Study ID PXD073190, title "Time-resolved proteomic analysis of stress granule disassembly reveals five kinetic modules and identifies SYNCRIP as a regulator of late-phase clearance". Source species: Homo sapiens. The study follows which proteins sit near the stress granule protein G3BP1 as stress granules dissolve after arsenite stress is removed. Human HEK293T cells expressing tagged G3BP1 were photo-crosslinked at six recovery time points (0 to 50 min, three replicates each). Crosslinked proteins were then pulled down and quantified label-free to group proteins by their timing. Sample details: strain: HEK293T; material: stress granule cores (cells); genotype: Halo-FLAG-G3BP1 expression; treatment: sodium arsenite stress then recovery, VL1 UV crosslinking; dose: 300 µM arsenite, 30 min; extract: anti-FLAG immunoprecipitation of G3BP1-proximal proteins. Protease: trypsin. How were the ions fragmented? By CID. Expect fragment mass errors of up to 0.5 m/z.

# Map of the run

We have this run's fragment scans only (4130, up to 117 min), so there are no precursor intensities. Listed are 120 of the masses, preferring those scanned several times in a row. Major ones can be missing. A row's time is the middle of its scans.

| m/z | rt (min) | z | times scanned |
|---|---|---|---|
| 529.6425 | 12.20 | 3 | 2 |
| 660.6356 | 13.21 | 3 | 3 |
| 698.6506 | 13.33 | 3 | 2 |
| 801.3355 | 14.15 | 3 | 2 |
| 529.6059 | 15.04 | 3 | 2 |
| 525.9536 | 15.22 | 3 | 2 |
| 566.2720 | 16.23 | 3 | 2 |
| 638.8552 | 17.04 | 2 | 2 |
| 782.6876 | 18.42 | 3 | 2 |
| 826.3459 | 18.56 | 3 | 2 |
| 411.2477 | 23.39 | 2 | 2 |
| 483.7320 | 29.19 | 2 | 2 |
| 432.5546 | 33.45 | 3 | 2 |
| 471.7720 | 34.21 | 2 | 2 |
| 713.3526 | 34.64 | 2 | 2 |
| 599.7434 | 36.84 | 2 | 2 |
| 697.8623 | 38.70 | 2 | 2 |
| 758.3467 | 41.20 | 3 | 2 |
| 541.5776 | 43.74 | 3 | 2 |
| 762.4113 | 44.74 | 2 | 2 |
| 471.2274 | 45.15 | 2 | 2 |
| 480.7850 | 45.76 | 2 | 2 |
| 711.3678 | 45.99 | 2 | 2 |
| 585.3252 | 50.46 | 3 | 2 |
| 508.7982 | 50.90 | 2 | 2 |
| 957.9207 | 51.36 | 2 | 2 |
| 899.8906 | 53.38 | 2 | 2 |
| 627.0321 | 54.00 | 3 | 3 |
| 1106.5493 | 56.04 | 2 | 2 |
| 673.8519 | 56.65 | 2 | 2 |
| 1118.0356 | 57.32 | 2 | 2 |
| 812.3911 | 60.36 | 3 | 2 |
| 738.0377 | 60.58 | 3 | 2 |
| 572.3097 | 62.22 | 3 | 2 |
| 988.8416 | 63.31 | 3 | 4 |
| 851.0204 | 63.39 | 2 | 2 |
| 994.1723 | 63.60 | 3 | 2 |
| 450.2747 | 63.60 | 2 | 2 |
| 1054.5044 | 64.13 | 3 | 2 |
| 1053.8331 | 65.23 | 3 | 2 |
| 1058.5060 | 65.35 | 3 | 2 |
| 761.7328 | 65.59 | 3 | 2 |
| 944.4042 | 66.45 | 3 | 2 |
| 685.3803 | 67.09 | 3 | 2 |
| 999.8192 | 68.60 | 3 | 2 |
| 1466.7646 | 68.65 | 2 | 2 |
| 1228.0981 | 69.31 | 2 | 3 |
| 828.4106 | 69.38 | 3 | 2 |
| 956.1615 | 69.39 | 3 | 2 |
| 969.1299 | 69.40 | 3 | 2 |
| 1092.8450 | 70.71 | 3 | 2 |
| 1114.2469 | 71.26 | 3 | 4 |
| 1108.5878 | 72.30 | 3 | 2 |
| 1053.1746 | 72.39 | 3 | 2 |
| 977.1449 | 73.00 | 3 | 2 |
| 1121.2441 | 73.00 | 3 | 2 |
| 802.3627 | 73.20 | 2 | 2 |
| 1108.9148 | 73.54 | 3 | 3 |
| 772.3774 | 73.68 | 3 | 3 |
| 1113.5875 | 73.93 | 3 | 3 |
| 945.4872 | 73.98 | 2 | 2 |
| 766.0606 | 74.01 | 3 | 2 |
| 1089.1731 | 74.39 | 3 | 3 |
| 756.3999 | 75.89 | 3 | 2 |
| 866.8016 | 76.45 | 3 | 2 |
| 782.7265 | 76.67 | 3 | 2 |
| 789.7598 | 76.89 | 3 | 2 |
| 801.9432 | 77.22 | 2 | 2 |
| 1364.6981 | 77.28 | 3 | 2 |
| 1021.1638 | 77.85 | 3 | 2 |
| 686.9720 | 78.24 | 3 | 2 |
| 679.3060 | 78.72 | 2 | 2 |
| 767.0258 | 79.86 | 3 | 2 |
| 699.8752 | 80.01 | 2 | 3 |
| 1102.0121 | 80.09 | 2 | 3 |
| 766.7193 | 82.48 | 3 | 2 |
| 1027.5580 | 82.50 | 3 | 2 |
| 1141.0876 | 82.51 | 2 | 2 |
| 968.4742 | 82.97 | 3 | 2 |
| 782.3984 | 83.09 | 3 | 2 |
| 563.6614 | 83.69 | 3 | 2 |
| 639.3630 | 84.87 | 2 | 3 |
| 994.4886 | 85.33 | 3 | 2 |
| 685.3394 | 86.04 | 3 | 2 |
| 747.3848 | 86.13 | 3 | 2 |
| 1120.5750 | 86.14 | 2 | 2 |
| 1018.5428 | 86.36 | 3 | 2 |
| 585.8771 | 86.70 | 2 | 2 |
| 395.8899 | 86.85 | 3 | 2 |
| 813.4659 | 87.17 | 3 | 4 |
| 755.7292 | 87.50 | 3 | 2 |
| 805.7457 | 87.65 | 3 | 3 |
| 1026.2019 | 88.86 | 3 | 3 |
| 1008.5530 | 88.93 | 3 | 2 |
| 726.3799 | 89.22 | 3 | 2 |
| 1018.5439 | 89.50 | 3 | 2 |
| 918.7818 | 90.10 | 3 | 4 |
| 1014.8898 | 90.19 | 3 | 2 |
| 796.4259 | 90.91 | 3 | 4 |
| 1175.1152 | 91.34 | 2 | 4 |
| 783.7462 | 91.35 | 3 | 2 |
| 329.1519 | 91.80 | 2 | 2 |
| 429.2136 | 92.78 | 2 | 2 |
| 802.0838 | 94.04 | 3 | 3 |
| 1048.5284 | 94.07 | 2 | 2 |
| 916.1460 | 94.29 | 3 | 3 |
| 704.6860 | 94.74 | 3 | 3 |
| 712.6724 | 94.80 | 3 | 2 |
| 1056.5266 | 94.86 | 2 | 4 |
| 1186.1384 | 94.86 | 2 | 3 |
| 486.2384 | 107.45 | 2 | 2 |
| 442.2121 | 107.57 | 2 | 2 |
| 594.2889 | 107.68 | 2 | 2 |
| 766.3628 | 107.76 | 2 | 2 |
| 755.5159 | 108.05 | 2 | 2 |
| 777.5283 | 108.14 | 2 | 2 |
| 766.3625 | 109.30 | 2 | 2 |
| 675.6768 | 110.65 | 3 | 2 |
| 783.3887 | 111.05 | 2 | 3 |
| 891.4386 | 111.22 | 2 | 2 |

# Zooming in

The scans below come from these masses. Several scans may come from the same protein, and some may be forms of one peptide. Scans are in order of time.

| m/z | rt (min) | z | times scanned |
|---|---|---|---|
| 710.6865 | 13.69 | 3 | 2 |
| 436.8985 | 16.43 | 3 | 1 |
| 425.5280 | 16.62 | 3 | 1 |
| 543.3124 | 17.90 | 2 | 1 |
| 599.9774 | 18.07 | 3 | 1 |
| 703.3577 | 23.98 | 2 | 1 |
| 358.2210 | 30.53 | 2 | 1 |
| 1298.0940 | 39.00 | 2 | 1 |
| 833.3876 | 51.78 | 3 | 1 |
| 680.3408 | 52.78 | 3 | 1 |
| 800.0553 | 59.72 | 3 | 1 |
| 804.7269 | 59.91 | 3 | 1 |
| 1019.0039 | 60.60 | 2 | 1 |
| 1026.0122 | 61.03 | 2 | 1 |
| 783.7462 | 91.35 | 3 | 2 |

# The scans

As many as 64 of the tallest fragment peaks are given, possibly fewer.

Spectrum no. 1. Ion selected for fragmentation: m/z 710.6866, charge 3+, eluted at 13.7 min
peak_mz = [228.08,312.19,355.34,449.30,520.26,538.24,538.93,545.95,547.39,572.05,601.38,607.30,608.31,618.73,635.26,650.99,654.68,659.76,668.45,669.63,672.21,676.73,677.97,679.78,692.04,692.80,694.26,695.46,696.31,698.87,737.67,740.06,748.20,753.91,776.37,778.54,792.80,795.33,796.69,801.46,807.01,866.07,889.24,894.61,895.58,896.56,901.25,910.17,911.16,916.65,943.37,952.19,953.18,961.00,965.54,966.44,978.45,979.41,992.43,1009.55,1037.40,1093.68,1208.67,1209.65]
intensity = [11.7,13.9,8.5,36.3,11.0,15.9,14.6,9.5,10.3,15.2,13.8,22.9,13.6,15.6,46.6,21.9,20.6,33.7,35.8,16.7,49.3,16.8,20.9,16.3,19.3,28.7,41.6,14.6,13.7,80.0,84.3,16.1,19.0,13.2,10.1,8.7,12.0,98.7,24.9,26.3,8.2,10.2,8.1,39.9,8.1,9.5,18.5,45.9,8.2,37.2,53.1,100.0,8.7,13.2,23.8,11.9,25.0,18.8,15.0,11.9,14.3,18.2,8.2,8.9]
Best candidate: VQATEKHQDQAVTSSAHHR (confidence 0.99)
From: Centrosomal protein of 170 kDa (CEP170, Q5SW79)
Peak annotations:
ion	m/z
b2	228.08
y2	312.19
y3	449.30
y4	520.26
y10²⁺	547.39
y5	607.30
b11²⁺	618.73
y17³⁺	635.26
b12²⁺	668.45
y18³⁺	677.97
y6	694.26
y6 M+1	695.46
y13²⁺	737.67
b7-H2O	776.37
y7	795.33
y14²⁺	801.46
y15²⁺	866.07
y8	894.61
y8 M+1	895.58
b17²⁺	910.17
y16²⁺	916.65
y17²⁺	952.19
y9	965.54
y9 M+1	966.44
b18²⁺	978.45
b9	1037.40
y10	1093.68
y11	1208.67

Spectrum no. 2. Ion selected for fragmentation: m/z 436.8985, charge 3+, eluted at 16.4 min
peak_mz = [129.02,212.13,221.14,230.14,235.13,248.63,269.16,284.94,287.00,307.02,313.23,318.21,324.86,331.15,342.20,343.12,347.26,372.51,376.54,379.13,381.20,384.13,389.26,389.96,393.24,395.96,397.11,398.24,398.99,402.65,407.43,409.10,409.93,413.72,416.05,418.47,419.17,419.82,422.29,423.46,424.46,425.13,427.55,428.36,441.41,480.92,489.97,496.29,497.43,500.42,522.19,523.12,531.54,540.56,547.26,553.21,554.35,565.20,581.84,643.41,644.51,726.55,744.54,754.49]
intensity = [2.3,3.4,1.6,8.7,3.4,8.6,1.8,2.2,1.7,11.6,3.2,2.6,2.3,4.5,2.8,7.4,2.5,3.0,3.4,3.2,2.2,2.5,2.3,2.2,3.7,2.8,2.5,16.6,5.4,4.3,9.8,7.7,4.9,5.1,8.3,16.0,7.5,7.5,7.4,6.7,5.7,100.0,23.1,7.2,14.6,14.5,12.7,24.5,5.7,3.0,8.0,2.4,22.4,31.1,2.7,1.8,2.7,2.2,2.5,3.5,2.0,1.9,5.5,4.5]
Best candidate: TKTPHTFPHSR (confidence 0.99)
From: Pericentriolar material 1 protein (PCM1, Q15154)
Peak annotations:
ion	m/z
b2	230.14
y4²⁺	248.63
b3	331.15
b7-H2O²⁺	398.24
b7²⁺	407.43
y7²⁺	441.41
y8-H2O²⁺	480.92
y8²⁺	489.97
y4	496.29
y4 M+1	497.43
y9-H2O²⁺	531.54
y9²⁺	540.56
b5	565.20
y5	643.41
y6	744.54

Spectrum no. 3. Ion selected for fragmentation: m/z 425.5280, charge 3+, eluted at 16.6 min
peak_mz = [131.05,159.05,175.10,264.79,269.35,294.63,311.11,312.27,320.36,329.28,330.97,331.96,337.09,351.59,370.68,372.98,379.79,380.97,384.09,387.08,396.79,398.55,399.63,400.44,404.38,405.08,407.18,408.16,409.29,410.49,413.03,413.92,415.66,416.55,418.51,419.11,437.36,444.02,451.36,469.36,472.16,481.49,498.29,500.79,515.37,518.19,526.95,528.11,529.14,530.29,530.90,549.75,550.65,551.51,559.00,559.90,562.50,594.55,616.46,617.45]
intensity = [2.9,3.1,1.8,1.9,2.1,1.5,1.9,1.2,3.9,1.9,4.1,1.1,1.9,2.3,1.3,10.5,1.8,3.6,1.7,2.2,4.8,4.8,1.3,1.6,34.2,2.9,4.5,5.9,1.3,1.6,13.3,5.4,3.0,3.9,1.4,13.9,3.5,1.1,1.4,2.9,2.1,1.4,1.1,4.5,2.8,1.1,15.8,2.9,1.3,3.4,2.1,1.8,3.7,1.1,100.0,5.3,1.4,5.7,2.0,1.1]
Best candidate: SAGWREHM(+15.99)ER (confidence 0.99)
From: GRB10-interacting GYF protein 2 (GIGYF2, Q6Y7W6)
Peak annotations:
ion	m/z
a2	131.05
y8³⁺	372.98
b7²⁺	413.03
y6²⁺	437.36
y8²⁺	559.00

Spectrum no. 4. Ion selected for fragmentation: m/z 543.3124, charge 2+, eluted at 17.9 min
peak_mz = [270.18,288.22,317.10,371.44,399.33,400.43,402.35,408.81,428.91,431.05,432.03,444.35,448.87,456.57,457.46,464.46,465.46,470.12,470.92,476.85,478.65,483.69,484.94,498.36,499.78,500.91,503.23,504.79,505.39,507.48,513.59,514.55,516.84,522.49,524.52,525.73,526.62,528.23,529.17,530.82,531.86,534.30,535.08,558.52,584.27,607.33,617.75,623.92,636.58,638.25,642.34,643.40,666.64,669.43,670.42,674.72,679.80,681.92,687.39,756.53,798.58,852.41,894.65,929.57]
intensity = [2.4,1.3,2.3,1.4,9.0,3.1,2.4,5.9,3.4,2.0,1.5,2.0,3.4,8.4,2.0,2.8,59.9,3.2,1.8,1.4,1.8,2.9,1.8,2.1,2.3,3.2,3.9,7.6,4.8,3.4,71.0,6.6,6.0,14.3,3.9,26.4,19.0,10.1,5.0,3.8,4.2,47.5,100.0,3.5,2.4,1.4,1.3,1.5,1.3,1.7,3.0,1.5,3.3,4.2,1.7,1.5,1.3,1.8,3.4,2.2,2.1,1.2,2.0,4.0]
Best candidate: RLEENRLR (confidence 0.99)
From: GRB10-interacting GYF protein 2 (GIGYF2, Q6Y7W6)
Peak annotations:
ion	m/z
b3	399.33
b3 M+1	400.43
y6²⁺	408.81
y3	444.35
b7²⁺ or y7-H2O²⁺	456.57
y7²⁺	465.46
b4	528.23
precursor-H2O²⁺	534.30
y4	558.52
b5	642.34
b5 M+1	643.40
y5-H2O	669.43
y5	687.39
y7	929.57

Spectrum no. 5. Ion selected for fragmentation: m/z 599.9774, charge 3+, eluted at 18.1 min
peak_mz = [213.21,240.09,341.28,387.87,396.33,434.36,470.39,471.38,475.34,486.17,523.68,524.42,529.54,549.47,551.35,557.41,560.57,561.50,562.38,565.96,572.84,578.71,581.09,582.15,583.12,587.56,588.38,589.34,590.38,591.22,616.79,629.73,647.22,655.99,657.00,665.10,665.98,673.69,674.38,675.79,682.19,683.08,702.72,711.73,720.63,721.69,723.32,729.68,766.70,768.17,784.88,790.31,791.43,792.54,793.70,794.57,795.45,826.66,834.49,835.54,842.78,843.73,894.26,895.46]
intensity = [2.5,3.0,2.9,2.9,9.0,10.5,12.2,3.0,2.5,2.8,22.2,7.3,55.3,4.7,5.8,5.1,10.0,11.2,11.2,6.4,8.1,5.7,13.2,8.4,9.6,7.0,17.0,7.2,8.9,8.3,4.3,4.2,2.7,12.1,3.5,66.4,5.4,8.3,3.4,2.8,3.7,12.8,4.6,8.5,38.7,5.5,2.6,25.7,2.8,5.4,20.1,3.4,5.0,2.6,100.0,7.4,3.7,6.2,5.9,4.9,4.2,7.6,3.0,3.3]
Best candidate: IVKEPTSHDNKDIC(+71.04)K (confidence 0.70)
From: E3 SUMO-protein ligase RanBP2 (RANBP2, P49792), if the peptide is right
Peak annotations:
ion	m/z
b2	213.21
b3	341.28
y6²⁺	396.33
y3	434.36
b4	470.39
b4 M+1	471.38
y13³⁺	529.54
b10²⁺	561.50
y14³⁺	562.38
y9²⁺	565.96
y11-H2O²⁺	655.99
y11²⁺	665.10
b12²⁺	683.08
y12-H2O²⁺	720.63
y12²⁺	729.68
y6	791.43
y6 M+1	792.54
y13²⁺	793.70

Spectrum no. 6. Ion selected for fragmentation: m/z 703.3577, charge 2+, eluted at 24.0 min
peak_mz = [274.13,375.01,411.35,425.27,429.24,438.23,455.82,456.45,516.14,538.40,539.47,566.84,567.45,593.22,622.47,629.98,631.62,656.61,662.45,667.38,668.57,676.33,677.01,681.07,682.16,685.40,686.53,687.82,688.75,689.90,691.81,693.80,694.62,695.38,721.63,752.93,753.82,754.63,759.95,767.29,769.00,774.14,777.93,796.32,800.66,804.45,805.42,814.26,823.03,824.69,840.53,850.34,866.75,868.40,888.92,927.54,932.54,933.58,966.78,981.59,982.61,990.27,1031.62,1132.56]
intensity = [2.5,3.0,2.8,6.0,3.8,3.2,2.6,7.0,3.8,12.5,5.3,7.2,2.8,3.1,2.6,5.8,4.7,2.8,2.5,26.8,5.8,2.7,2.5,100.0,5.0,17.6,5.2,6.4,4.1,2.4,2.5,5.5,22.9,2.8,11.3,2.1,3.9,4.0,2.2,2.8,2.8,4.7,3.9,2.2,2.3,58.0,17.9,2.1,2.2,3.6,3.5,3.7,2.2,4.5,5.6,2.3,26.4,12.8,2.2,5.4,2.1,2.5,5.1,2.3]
Best candidate: SGETVKHEISYR (confidence 0.99)
From: Protein CASC3 (CASC3, O15234)
Peak annotations:
ion	m/z
b3	274.13
y3	425.27
y4	538.40
y4 M+1	539.47
y5	667.38
y5 M+1	668.57
precursor-H2O²⁺	694.62
y6	804.45
y6 M+1	805.42
b8	868.40
y7	932.54
y7 M+1	933.58
b9	981.59
b9 M+1	982.61
y8	1031.62
y9	1132.56

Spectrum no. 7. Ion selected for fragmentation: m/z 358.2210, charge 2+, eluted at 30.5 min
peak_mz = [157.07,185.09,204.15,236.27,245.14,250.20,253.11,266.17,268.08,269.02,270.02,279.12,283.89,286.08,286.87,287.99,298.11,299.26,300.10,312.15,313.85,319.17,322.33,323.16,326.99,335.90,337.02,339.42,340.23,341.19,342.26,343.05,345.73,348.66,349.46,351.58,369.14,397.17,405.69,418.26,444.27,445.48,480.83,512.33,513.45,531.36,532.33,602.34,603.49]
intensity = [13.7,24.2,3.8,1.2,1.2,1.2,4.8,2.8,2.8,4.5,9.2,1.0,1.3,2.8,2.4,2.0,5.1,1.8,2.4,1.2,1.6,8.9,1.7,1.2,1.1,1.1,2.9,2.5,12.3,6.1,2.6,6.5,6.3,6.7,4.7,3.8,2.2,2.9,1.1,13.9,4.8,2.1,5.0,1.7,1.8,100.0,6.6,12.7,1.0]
Best candidate: LALVN(+0.98)GK (confidence 0.99)
From: Enhancer of mRNA-decapping protein 4 (EDC4, Q6P2E9)
Peak annotations:
ion	m/z
a2	157.07
b2	185.09
y2	204.15
y5²⁺	266.17
b3	298.11
y3	319.17
y4	418.26
y5	531.36
y5 M+1	532.33
y6	602.34
y6 M+1	603.49

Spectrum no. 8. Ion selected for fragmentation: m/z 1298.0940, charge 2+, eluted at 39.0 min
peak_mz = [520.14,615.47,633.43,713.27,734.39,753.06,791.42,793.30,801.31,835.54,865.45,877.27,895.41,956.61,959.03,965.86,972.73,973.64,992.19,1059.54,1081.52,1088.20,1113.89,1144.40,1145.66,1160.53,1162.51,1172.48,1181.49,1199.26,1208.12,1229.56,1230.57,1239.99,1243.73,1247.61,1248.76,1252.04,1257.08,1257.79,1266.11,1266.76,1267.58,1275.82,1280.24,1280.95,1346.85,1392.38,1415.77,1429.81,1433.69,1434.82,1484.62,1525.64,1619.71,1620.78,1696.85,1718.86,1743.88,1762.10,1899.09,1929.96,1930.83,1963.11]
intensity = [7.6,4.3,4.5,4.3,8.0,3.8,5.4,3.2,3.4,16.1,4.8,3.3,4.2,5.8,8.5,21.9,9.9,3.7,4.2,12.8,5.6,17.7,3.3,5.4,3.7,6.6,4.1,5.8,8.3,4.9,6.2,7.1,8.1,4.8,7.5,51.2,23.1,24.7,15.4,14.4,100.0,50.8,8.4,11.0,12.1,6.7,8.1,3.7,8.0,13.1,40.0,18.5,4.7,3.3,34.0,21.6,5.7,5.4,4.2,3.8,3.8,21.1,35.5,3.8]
Best candidate: M(+15.99)SGE(+14.02)C(+57.02)APNVSVSVSTSHTTISGGGSR (confidence 0.75)
From: Keratin, type II cytoskeletal 1 (KRT1, P04264) (or a close relative), a common contaminant, if the peptide is right
Peak annotations:
ion	m/z
y6	520.14
y7	633.43
y8	734.39
y9	835.54
b8	877.27
y20-H2O²⁺	956.61
y20²⁺	965.86
y11	1059.54
b11-H2O	1144.40
y12	1160.53
b11	1162.51
y24²⁺	1181.49
y13-H2O	1229.56
y13-NH3	1230.57
y13	1247.61
y13 M+1	1248.76
y14	1346.85
y15-H2O	1415.77
y15	1433.69
y15 M+1	1434.82
y17	1619.71
y17 M+1	1620.78
y18	1718.86
b17-NH3	1743.88
y20	1929.96

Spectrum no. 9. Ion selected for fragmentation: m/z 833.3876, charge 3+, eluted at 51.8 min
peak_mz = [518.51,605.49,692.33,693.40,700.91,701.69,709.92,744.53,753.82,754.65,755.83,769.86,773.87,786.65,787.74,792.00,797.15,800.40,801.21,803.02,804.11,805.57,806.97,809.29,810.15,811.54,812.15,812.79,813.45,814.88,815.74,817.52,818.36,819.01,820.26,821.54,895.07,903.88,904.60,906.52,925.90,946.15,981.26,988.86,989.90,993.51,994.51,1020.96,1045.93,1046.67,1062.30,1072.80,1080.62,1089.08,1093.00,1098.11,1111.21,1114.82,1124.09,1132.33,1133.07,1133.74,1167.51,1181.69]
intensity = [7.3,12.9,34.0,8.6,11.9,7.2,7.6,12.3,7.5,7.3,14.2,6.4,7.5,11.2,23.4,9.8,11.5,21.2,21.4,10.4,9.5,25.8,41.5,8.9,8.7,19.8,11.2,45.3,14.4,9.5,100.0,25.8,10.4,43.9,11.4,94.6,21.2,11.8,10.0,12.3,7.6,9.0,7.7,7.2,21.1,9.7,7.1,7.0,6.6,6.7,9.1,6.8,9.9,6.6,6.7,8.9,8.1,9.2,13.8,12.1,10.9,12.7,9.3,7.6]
Best candidate: unassigned

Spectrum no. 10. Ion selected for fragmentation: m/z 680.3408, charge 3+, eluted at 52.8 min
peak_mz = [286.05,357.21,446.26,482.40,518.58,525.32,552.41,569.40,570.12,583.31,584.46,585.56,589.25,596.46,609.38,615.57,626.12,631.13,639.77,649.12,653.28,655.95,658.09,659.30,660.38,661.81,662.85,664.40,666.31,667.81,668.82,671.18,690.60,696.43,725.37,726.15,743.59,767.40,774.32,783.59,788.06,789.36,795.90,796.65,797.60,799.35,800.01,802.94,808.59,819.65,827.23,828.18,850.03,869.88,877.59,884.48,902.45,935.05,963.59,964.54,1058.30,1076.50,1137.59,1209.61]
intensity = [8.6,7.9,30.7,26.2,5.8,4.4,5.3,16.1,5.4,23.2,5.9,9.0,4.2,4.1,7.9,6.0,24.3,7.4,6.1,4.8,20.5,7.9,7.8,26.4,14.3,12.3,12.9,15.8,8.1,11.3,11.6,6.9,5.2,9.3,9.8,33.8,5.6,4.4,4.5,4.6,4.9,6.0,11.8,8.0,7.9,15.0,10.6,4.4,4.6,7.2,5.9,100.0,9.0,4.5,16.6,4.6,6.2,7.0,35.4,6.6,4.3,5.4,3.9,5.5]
Best candidate: LGDVGM(+15.99)AELC(+71.04)PGLLHPSSR (confidence 0.90)
From: Ribonuclease inhibitor (RNH1, P13489)
Peak annotations:
ion	m/z
b3	286.05
a4	357.21
y4	446.26
y9²⁺	482.40
y10²⁺	569.40
y5	583.31
y5 M+1	584.46
y16³⁺	585.56
b6	589.25
y11²⁺	626.12
y12²⁺	690.60
y6	696.43
y13²⁺	726.15
b8	789.36
y14²⁺	799.35
y15²⁺	828.18
y16²⁺	877.59
b9-H2O	884.48
b9	902.45
y17²⁺	935.05
y9 or y18²⁺	963.59
b10	1076.50
y10	1137.59

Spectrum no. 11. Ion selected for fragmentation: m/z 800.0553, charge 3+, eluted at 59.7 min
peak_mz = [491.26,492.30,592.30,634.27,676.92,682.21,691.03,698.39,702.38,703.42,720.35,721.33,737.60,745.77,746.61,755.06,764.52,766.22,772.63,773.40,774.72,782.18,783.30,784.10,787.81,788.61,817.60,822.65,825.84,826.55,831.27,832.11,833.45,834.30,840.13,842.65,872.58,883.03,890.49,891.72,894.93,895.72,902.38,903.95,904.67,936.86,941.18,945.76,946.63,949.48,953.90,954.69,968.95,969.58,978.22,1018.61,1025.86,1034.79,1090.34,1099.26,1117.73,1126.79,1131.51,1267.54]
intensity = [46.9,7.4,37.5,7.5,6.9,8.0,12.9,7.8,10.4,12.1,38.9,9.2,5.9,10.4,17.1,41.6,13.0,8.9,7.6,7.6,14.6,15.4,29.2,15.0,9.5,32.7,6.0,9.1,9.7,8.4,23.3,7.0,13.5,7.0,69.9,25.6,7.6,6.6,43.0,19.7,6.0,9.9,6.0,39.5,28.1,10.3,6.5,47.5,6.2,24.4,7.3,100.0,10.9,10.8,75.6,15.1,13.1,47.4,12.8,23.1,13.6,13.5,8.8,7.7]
Best candidate: SNELGDVGVHC(+57.02)VLQGLQTPSC(+57.02)K (confidence 0.99)
From: Ribonuclease inhibitor (RNH1, P13489)
Peak annotations:
ion	m/z
y4	491.26
y4 M+1	492.30
y5	592.30
b12²⁺	634.27
b13²⁺	691.03
b7-NH3	698.39
y6-H2O	702.38
y6	720.35
y6 M+1	721.33
b14²⁺	755.06
y13²⁺	764.52
b15²⁺	783.30
y7	833.45
y7 M+1	834.30
b16²⁺	840.13
y15²⁺	842.65
y16-H2O²⁺	883.03
y8	890.49
b17-H2O²⁺	894.93
b17²⁺	903.95
y17²⁺	949.48
b18²⁺	954.69
y18²⁺	978.22
y9	1018.61
y19²⁺	1034.79
y20²⁺	1099.26
b21-H2O²⁺	1117.73
b21²⁺	1126.79
y10	1131.51
b12	1267.54

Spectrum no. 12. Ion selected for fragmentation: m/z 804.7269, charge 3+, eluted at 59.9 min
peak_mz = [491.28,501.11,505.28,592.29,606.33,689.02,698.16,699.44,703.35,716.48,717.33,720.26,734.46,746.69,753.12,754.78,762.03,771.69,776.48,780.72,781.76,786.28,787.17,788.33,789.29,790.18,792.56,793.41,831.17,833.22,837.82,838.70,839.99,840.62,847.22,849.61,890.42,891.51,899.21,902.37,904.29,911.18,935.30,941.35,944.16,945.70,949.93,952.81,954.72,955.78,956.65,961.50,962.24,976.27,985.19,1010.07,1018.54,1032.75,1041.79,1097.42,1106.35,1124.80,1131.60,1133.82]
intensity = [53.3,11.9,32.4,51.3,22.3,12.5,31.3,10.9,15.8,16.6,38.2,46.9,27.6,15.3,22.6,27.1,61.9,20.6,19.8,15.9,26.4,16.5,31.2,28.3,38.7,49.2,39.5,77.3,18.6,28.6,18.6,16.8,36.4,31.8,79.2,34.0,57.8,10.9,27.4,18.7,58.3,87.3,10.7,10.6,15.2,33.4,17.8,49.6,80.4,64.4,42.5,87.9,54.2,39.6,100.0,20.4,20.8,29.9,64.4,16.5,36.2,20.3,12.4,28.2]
Compared with scan 11, the neutral mass is about 14.01 Da heavier. Shared peaks include that scan's y4, y5, y6, y7, y8, y9 and y10. Shifted by that mass, divided by the ion's charge: scan 11's b13²⁺ to 698.16, b14²⁺ to 762.03, b16²⁺ to 847.22, b17²⁺ to 911.18, b18²⁺ to 961.50.
Best candidate: SNELGDVGVHC(+71.04)VLQGLQTPSC(+57.02)K (confidence 0.65)
From: Ribonuclease inhibitor (RNH1, P13489), if the peptide is right
Peak annotations:
ion	m/z
y4	491.28
b5	501.11
y5	592.29
b13²⁺	698.16
y6-NH3 or y12²⁺	703.35
y6	720.26
b14²⁺	762.03
y13²⁺	771.69
y7	833.22
b16²⁺	847.22
y15²⁺	849.61
y8	890.42
y8 M+1	891.51
y16²⁺	899.21
b17²⁺	911.18
b18²⁺	961.50
y18²⁺	985.19
b19²⁺	1010.07
y9	1018.54
y19²⁺	1041.79
y20²⁺	1106.35
y10	1131.60
b21²⁺	1133.82

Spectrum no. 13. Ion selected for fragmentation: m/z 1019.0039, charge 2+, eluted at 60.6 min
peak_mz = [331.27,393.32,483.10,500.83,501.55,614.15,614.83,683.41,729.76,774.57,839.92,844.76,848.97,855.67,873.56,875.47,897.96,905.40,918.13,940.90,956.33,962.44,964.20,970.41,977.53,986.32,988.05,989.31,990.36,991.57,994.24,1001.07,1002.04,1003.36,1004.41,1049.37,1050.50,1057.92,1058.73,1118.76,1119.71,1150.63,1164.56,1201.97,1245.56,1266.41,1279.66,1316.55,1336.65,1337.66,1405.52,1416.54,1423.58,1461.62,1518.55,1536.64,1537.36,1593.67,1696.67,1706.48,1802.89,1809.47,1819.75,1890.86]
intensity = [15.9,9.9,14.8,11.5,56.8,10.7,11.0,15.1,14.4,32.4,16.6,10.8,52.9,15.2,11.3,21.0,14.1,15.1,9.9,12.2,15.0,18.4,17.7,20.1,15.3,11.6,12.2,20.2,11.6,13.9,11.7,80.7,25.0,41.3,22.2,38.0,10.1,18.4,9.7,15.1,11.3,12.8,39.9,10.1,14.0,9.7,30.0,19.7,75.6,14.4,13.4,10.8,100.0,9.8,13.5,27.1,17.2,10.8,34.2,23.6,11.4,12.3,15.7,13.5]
Best candidate: QVIC(+57.02)LSGDDSSTC(+57.02)IGILAK (confidence 0.99)
From: Enhancer of mRNA-decapping protein 4 (EDC4, Q6P2E9)
Peak annotations:
ion	m/z
y3	331.27
b4-H2O or y5-H2O	483.10
y5	501.55
b5 or y6	614.15
b6-H2O	683.41
y7	774.57
y16²⁺	848.97
b8	873.56
y8	875.47
y17²⁺	905.40
y9	962.44
b9-H2O	970.41
y10	1049.37
y10 M+1	1050.50
y11	1164.56
b12-H2O	1245.56
y12	1279.66
y13	1336.65
y13 M+1	1337.66
b13-H2O	1405.52
y14 or b13	1423.58
b14-H2O	1518.55
y15 or b14	1536.64
b15	1593.67
y16	1696.67
b17-NH3	1802.89
b17	1819.75
b18	1890.86

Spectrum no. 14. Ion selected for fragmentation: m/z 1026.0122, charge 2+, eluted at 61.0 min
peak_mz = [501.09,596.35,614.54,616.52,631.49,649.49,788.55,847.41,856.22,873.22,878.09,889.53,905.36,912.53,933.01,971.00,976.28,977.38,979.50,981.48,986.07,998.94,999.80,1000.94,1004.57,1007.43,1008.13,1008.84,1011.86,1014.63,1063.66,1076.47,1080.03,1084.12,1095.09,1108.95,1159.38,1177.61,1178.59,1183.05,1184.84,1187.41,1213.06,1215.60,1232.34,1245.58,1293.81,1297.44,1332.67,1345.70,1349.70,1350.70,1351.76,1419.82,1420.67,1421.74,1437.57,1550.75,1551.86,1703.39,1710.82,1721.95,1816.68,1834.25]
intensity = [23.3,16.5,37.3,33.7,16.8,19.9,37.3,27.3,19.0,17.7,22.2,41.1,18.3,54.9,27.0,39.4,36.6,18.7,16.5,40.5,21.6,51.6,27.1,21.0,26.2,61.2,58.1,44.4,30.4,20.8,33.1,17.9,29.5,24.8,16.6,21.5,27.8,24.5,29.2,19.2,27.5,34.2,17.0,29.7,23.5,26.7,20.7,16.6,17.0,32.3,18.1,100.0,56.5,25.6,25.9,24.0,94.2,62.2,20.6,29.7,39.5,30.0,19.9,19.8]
Compared with scan 13, this peptide measures about 14.02 Da heavier. Recurring here: scan 13's b8. Moved by the same mass: that scan's y7 to 788.55, y8 to 889.53, y9 to 976.28, y10 to 1063.66, y11 to 1178.59.
Best candidate: QVIC(+57.02)LSGDDSSTC(+71.04)IGILAK (confidence 0.70)
From: Enhancer of mRNA-decapping protein 4 (EDC4, Q6P2E9), if the peptide is right
Peak annotations:
ion	m/z
b4 or y5	501.09
b5-H2O or y6-H2O	596.35
y6	614.54
y7	788.55
y16²⁺ or b8-NH3	856.22
b8	873.22
y8	889.53
y17²⁺	912.53
y9	976.28
y9 M+1	977.38
y10	1063.66
y11	1178.59
b12-H2O	1245.58
y12	1293.81
y13-H2O	1332.67
y13	1350.70
y13 M+1	1351.76
b13-H2O or y14-H2O	1419.82
b13-NH3 or y14-NH3	1420.67
y14 or b13	1437.57
y15 or b14	1550.75
y16	1710.82

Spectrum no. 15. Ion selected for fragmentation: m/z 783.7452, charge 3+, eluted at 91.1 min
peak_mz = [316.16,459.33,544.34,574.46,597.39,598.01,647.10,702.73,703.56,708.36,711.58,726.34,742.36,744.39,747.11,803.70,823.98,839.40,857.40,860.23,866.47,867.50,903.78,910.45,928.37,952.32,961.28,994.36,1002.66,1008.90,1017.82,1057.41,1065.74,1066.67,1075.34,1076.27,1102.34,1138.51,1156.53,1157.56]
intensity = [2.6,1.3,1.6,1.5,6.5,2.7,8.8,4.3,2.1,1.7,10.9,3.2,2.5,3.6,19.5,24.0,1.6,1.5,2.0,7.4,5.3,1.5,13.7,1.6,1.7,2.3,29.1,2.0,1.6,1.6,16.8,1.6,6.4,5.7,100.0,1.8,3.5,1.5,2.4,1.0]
Best candidate: SLDLDSIIAEVKAQYEDIAQK (confidence 0.99)
From: Keratin, type II cytoskeletal 1 (KRT1, P04264) (or a close relative), a common contaminant
Peak annotations:
ion	m/z
b3	316.16
y10²⁺	597.39
y11²⁺	647.10
y12²⁺	711.58
b7-H2O	726.34
b14²⁺	742.36
b7	744.39
y13²⁺	747.11
y14²⁺	803.70
y15²⁺	860.23
y7	866.47
y7 M+1	867.50
y16²⁺	903.78
y17²⁺	961.28
y8	994.36
y18²⁺	1017.82
y9	1065.74
y19²⁺	1075.34
b20²⁺	1102.34
b11	1156.53
b11 M+1	1157.56

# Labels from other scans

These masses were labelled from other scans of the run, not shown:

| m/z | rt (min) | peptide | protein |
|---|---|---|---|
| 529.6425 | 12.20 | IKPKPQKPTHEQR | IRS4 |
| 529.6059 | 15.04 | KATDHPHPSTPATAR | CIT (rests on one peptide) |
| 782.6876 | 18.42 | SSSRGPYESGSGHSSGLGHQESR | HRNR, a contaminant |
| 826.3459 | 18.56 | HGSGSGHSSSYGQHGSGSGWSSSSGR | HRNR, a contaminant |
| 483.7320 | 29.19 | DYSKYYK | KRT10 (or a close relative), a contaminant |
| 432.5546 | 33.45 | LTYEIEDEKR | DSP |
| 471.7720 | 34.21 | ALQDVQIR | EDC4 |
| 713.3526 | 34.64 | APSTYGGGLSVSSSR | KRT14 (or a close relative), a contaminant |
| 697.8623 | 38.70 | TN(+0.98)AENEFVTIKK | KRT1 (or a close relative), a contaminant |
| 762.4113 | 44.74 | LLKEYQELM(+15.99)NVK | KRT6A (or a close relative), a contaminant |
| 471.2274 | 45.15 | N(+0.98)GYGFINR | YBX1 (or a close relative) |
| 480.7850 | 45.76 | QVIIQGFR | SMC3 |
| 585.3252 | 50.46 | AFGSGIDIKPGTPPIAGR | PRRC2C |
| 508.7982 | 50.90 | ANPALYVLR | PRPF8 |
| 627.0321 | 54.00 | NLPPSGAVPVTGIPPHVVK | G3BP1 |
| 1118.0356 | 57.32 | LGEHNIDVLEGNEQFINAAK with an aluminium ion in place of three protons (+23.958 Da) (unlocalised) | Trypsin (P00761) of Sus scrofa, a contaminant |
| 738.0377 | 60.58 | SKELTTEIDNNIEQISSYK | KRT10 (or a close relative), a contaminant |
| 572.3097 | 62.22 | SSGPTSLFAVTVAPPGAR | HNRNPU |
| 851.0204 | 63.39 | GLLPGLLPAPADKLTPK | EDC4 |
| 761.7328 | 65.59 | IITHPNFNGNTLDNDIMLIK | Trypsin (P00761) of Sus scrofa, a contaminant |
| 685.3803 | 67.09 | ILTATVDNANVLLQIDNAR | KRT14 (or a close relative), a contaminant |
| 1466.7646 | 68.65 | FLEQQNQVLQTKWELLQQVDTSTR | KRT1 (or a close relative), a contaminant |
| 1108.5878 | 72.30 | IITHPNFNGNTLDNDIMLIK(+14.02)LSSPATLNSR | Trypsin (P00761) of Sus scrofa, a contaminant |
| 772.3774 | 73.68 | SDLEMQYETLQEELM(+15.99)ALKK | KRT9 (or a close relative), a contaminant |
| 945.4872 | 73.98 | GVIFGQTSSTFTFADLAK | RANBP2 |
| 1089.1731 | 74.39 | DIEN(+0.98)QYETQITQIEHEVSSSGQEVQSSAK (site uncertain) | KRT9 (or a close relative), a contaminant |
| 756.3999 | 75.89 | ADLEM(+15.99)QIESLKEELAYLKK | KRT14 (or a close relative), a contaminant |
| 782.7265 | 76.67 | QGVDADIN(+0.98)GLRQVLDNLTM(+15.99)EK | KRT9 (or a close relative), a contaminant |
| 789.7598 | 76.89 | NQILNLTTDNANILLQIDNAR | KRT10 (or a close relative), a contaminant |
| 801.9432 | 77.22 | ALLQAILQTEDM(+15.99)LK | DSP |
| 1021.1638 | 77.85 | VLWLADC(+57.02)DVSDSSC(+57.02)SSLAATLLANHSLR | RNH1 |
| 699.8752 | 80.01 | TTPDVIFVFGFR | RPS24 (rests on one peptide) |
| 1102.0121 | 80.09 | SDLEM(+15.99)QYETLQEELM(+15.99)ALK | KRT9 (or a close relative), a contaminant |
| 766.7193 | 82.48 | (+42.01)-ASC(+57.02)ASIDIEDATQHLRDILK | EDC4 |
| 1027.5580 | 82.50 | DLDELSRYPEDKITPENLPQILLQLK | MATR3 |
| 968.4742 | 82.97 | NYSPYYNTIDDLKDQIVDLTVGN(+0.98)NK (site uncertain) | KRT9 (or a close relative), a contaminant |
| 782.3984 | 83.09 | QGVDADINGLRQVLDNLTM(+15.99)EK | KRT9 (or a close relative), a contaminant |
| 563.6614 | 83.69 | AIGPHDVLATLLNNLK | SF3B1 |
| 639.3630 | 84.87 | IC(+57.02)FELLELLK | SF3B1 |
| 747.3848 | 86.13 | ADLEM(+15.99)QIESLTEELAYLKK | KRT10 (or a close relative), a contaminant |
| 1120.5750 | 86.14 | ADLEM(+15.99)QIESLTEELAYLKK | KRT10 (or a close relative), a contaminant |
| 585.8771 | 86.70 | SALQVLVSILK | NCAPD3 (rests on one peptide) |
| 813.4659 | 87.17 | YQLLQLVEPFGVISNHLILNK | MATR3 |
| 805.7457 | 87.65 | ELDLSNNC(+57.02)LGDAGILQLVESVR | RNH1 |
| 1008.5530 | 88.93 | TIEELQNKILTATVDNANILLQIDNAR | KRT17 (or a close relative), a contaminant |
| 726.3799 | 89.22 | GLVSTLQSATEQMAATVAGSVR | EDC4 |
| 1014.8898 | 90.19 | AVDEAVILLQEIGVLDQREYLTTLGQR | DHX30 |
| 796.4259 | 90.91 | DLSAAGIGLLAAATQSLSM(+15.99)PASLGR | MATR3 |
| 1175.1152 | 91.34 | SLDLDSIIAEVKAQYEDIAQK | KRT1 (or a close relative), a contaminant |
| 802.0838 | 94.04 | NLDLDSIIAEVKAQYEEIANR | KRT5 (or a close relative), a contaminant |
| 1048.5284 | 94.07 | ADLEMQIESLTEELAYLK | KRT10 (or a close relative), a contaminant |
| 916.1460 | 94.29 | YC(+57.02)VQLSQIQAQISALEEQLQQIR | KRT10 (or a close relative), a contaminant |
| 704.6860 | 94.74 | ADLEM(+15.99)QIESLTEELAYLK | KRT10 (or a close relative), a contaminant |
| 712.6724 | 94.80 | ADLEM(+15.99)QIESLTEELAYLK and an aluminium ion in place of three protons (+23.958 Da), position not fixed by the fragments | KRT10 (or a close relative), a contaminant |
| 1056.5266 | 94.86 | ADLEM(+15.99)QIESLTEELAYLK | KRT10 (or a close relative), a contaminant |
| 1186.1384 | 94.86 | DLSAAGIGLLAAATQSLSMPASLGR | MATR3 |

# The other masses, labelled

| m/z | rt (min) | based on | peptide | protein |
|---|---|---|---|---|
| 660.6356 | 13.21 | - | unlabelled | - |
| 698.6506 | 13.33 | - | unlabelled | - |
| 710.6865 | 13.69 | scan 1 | VQATEKHQDQAVTSSAHHR | CEP170 |
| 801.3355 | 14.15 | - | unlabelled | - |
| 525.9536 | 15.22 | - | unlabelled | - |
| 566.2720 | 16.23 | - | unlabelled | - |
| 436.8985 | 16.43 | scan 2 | TKTPHTFPHSR | PCM1 |
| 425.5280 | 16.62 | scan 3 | SAGWREHM(+15.99)ER | GIGYF2 |
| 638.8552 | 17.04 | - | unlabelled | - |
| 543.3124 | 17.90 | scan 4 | RLEENRLR | GIGYF2 |
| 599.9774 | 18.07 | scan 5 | IVKEPTSHDNKDIC(+71.04)K (uncertain) | RANBP2, if the peptide is right |
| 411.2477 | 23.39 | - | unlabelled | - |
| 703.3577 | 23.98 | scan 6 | SGETVKHEISYR | CASC3 |
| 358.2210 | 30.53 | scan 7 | LALVN(+0.98)GK | EDC4 |
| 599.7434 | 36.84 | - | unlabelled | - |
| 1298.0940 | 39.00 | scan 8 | M(+15.99)SGE(+14.02)C(+57.02)APNVSVSVSTSHTTISGGGSR (uncertain) | KRT1 (or a close relative), a contaminant, if the peptide is right |
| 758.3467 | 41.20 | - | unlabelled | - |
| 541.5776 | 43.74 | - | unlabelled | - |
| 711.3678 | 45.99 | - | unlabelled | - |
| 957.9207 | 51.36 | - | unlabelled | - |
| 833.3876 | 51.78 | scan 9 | unlabelled | - |
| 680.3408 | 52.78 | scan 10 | LGDVGM(+15.99)AELC(+71.04)PGLLHPSSR | RNH1 |
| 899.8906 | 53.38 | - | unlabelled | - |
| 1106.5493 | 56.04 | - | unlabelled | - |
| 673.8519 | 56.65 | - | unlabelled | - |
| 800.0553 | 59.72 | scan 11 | SNELGDVGVHC(+57.02)VLQGLQTPSC(+57.02)K | RNH1 |
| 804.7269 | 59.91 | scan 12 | SNELGDVGVHC(+71.04)VLQGLQTPSC(+57.02)K (uncertain) | RNH1, if the peptide is right |
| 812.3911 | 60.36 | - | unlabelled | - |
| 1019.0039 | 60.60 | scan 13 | QVIC(+57.02)LSGDDSSTC(+57.02)IGILAK | EDC4 |
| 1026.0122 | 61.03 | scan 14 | QVIC(+57.02)LSGDDSSTC(+71.04)IGILAK (uncertain) | EDC4, if the peptide is right |
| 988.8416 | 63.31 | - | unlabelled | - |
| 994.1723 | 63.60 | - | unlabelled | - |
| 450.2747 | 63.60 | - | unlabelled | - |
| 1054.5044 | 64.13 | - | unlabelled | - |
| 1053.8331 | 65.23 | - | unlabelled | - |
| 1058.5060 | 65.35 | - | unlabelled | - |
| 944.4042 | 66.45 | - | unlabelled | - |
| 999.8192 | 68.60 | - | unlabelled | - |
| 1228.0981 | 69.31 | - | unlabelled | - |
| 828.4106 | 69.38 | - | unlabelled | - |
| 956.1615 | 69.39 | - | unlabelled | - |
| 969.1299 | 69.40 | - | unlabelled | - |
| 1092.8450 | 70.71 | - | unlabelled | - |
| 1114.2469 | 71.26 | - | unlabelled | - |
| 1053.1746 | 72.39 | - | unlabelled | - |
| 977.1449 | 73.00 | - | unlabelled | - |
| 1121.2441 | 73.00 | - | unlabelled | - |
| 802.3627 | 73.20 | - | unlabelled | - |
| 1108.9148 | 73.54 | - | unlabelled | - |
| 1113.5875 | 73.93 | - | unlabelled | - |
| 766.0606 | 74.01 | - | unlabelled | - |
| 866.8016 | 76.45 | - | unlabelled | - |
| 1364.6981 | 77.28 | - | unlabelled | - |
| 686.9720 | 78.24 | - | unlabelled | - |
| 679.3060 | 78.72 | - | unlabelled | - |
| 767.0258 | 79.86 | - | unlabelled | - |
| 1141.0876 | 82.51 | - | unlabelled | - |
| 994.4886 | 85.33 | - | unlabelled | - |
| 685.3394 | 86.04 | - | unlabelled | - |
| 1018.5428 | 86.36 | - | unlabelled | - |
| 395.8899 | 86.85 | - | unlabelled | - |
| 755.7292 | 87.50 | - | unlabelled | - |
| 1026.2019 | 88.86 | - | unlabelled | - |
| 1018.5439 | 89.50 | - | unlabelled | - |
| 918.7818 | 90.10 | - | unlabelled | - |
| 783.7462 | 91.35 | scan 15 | SLDLDSIIAEVKAQYEDIAQK | KRT1 (or a close relative), a contaminant |
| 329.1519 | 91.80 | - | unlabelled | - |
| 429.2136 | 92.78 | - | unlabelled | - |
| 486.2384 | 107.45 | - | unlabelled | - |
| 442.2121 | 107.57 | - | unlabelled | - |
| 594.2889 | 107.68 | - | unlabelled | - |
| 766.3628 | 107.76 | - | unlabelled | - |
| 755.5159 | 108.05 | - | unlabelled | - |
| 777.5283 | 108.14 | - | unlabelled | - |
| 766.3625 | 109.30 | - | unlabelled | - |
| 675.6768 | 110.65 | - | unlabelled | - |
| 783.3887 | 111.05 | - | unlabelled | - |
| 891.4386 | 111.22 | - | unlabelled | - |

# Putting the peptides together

- Scans 3 and 4: 2 peptides of GRB10-interacting GYF protein 2 (GIGYF2, Q6Y7W6). These scans cover residues 242-251 and 860-867 of its 1299 residues.
- Scans 7 and 13: 2 peptides of Enhancer of mRNA-decapping protein 4 (EDC4, Q6P2E9). These scans cover residues 78-96 and 206-212 of its 1401 residues. Scan 14 may belong here too.
- Scans 10 and 11: 2 peptides of Ribonuclease inhibitor (RNH1, P13489). These scans cover residues 65-86 and 239-257 of its 461 residues. Scan 12 may belong here too.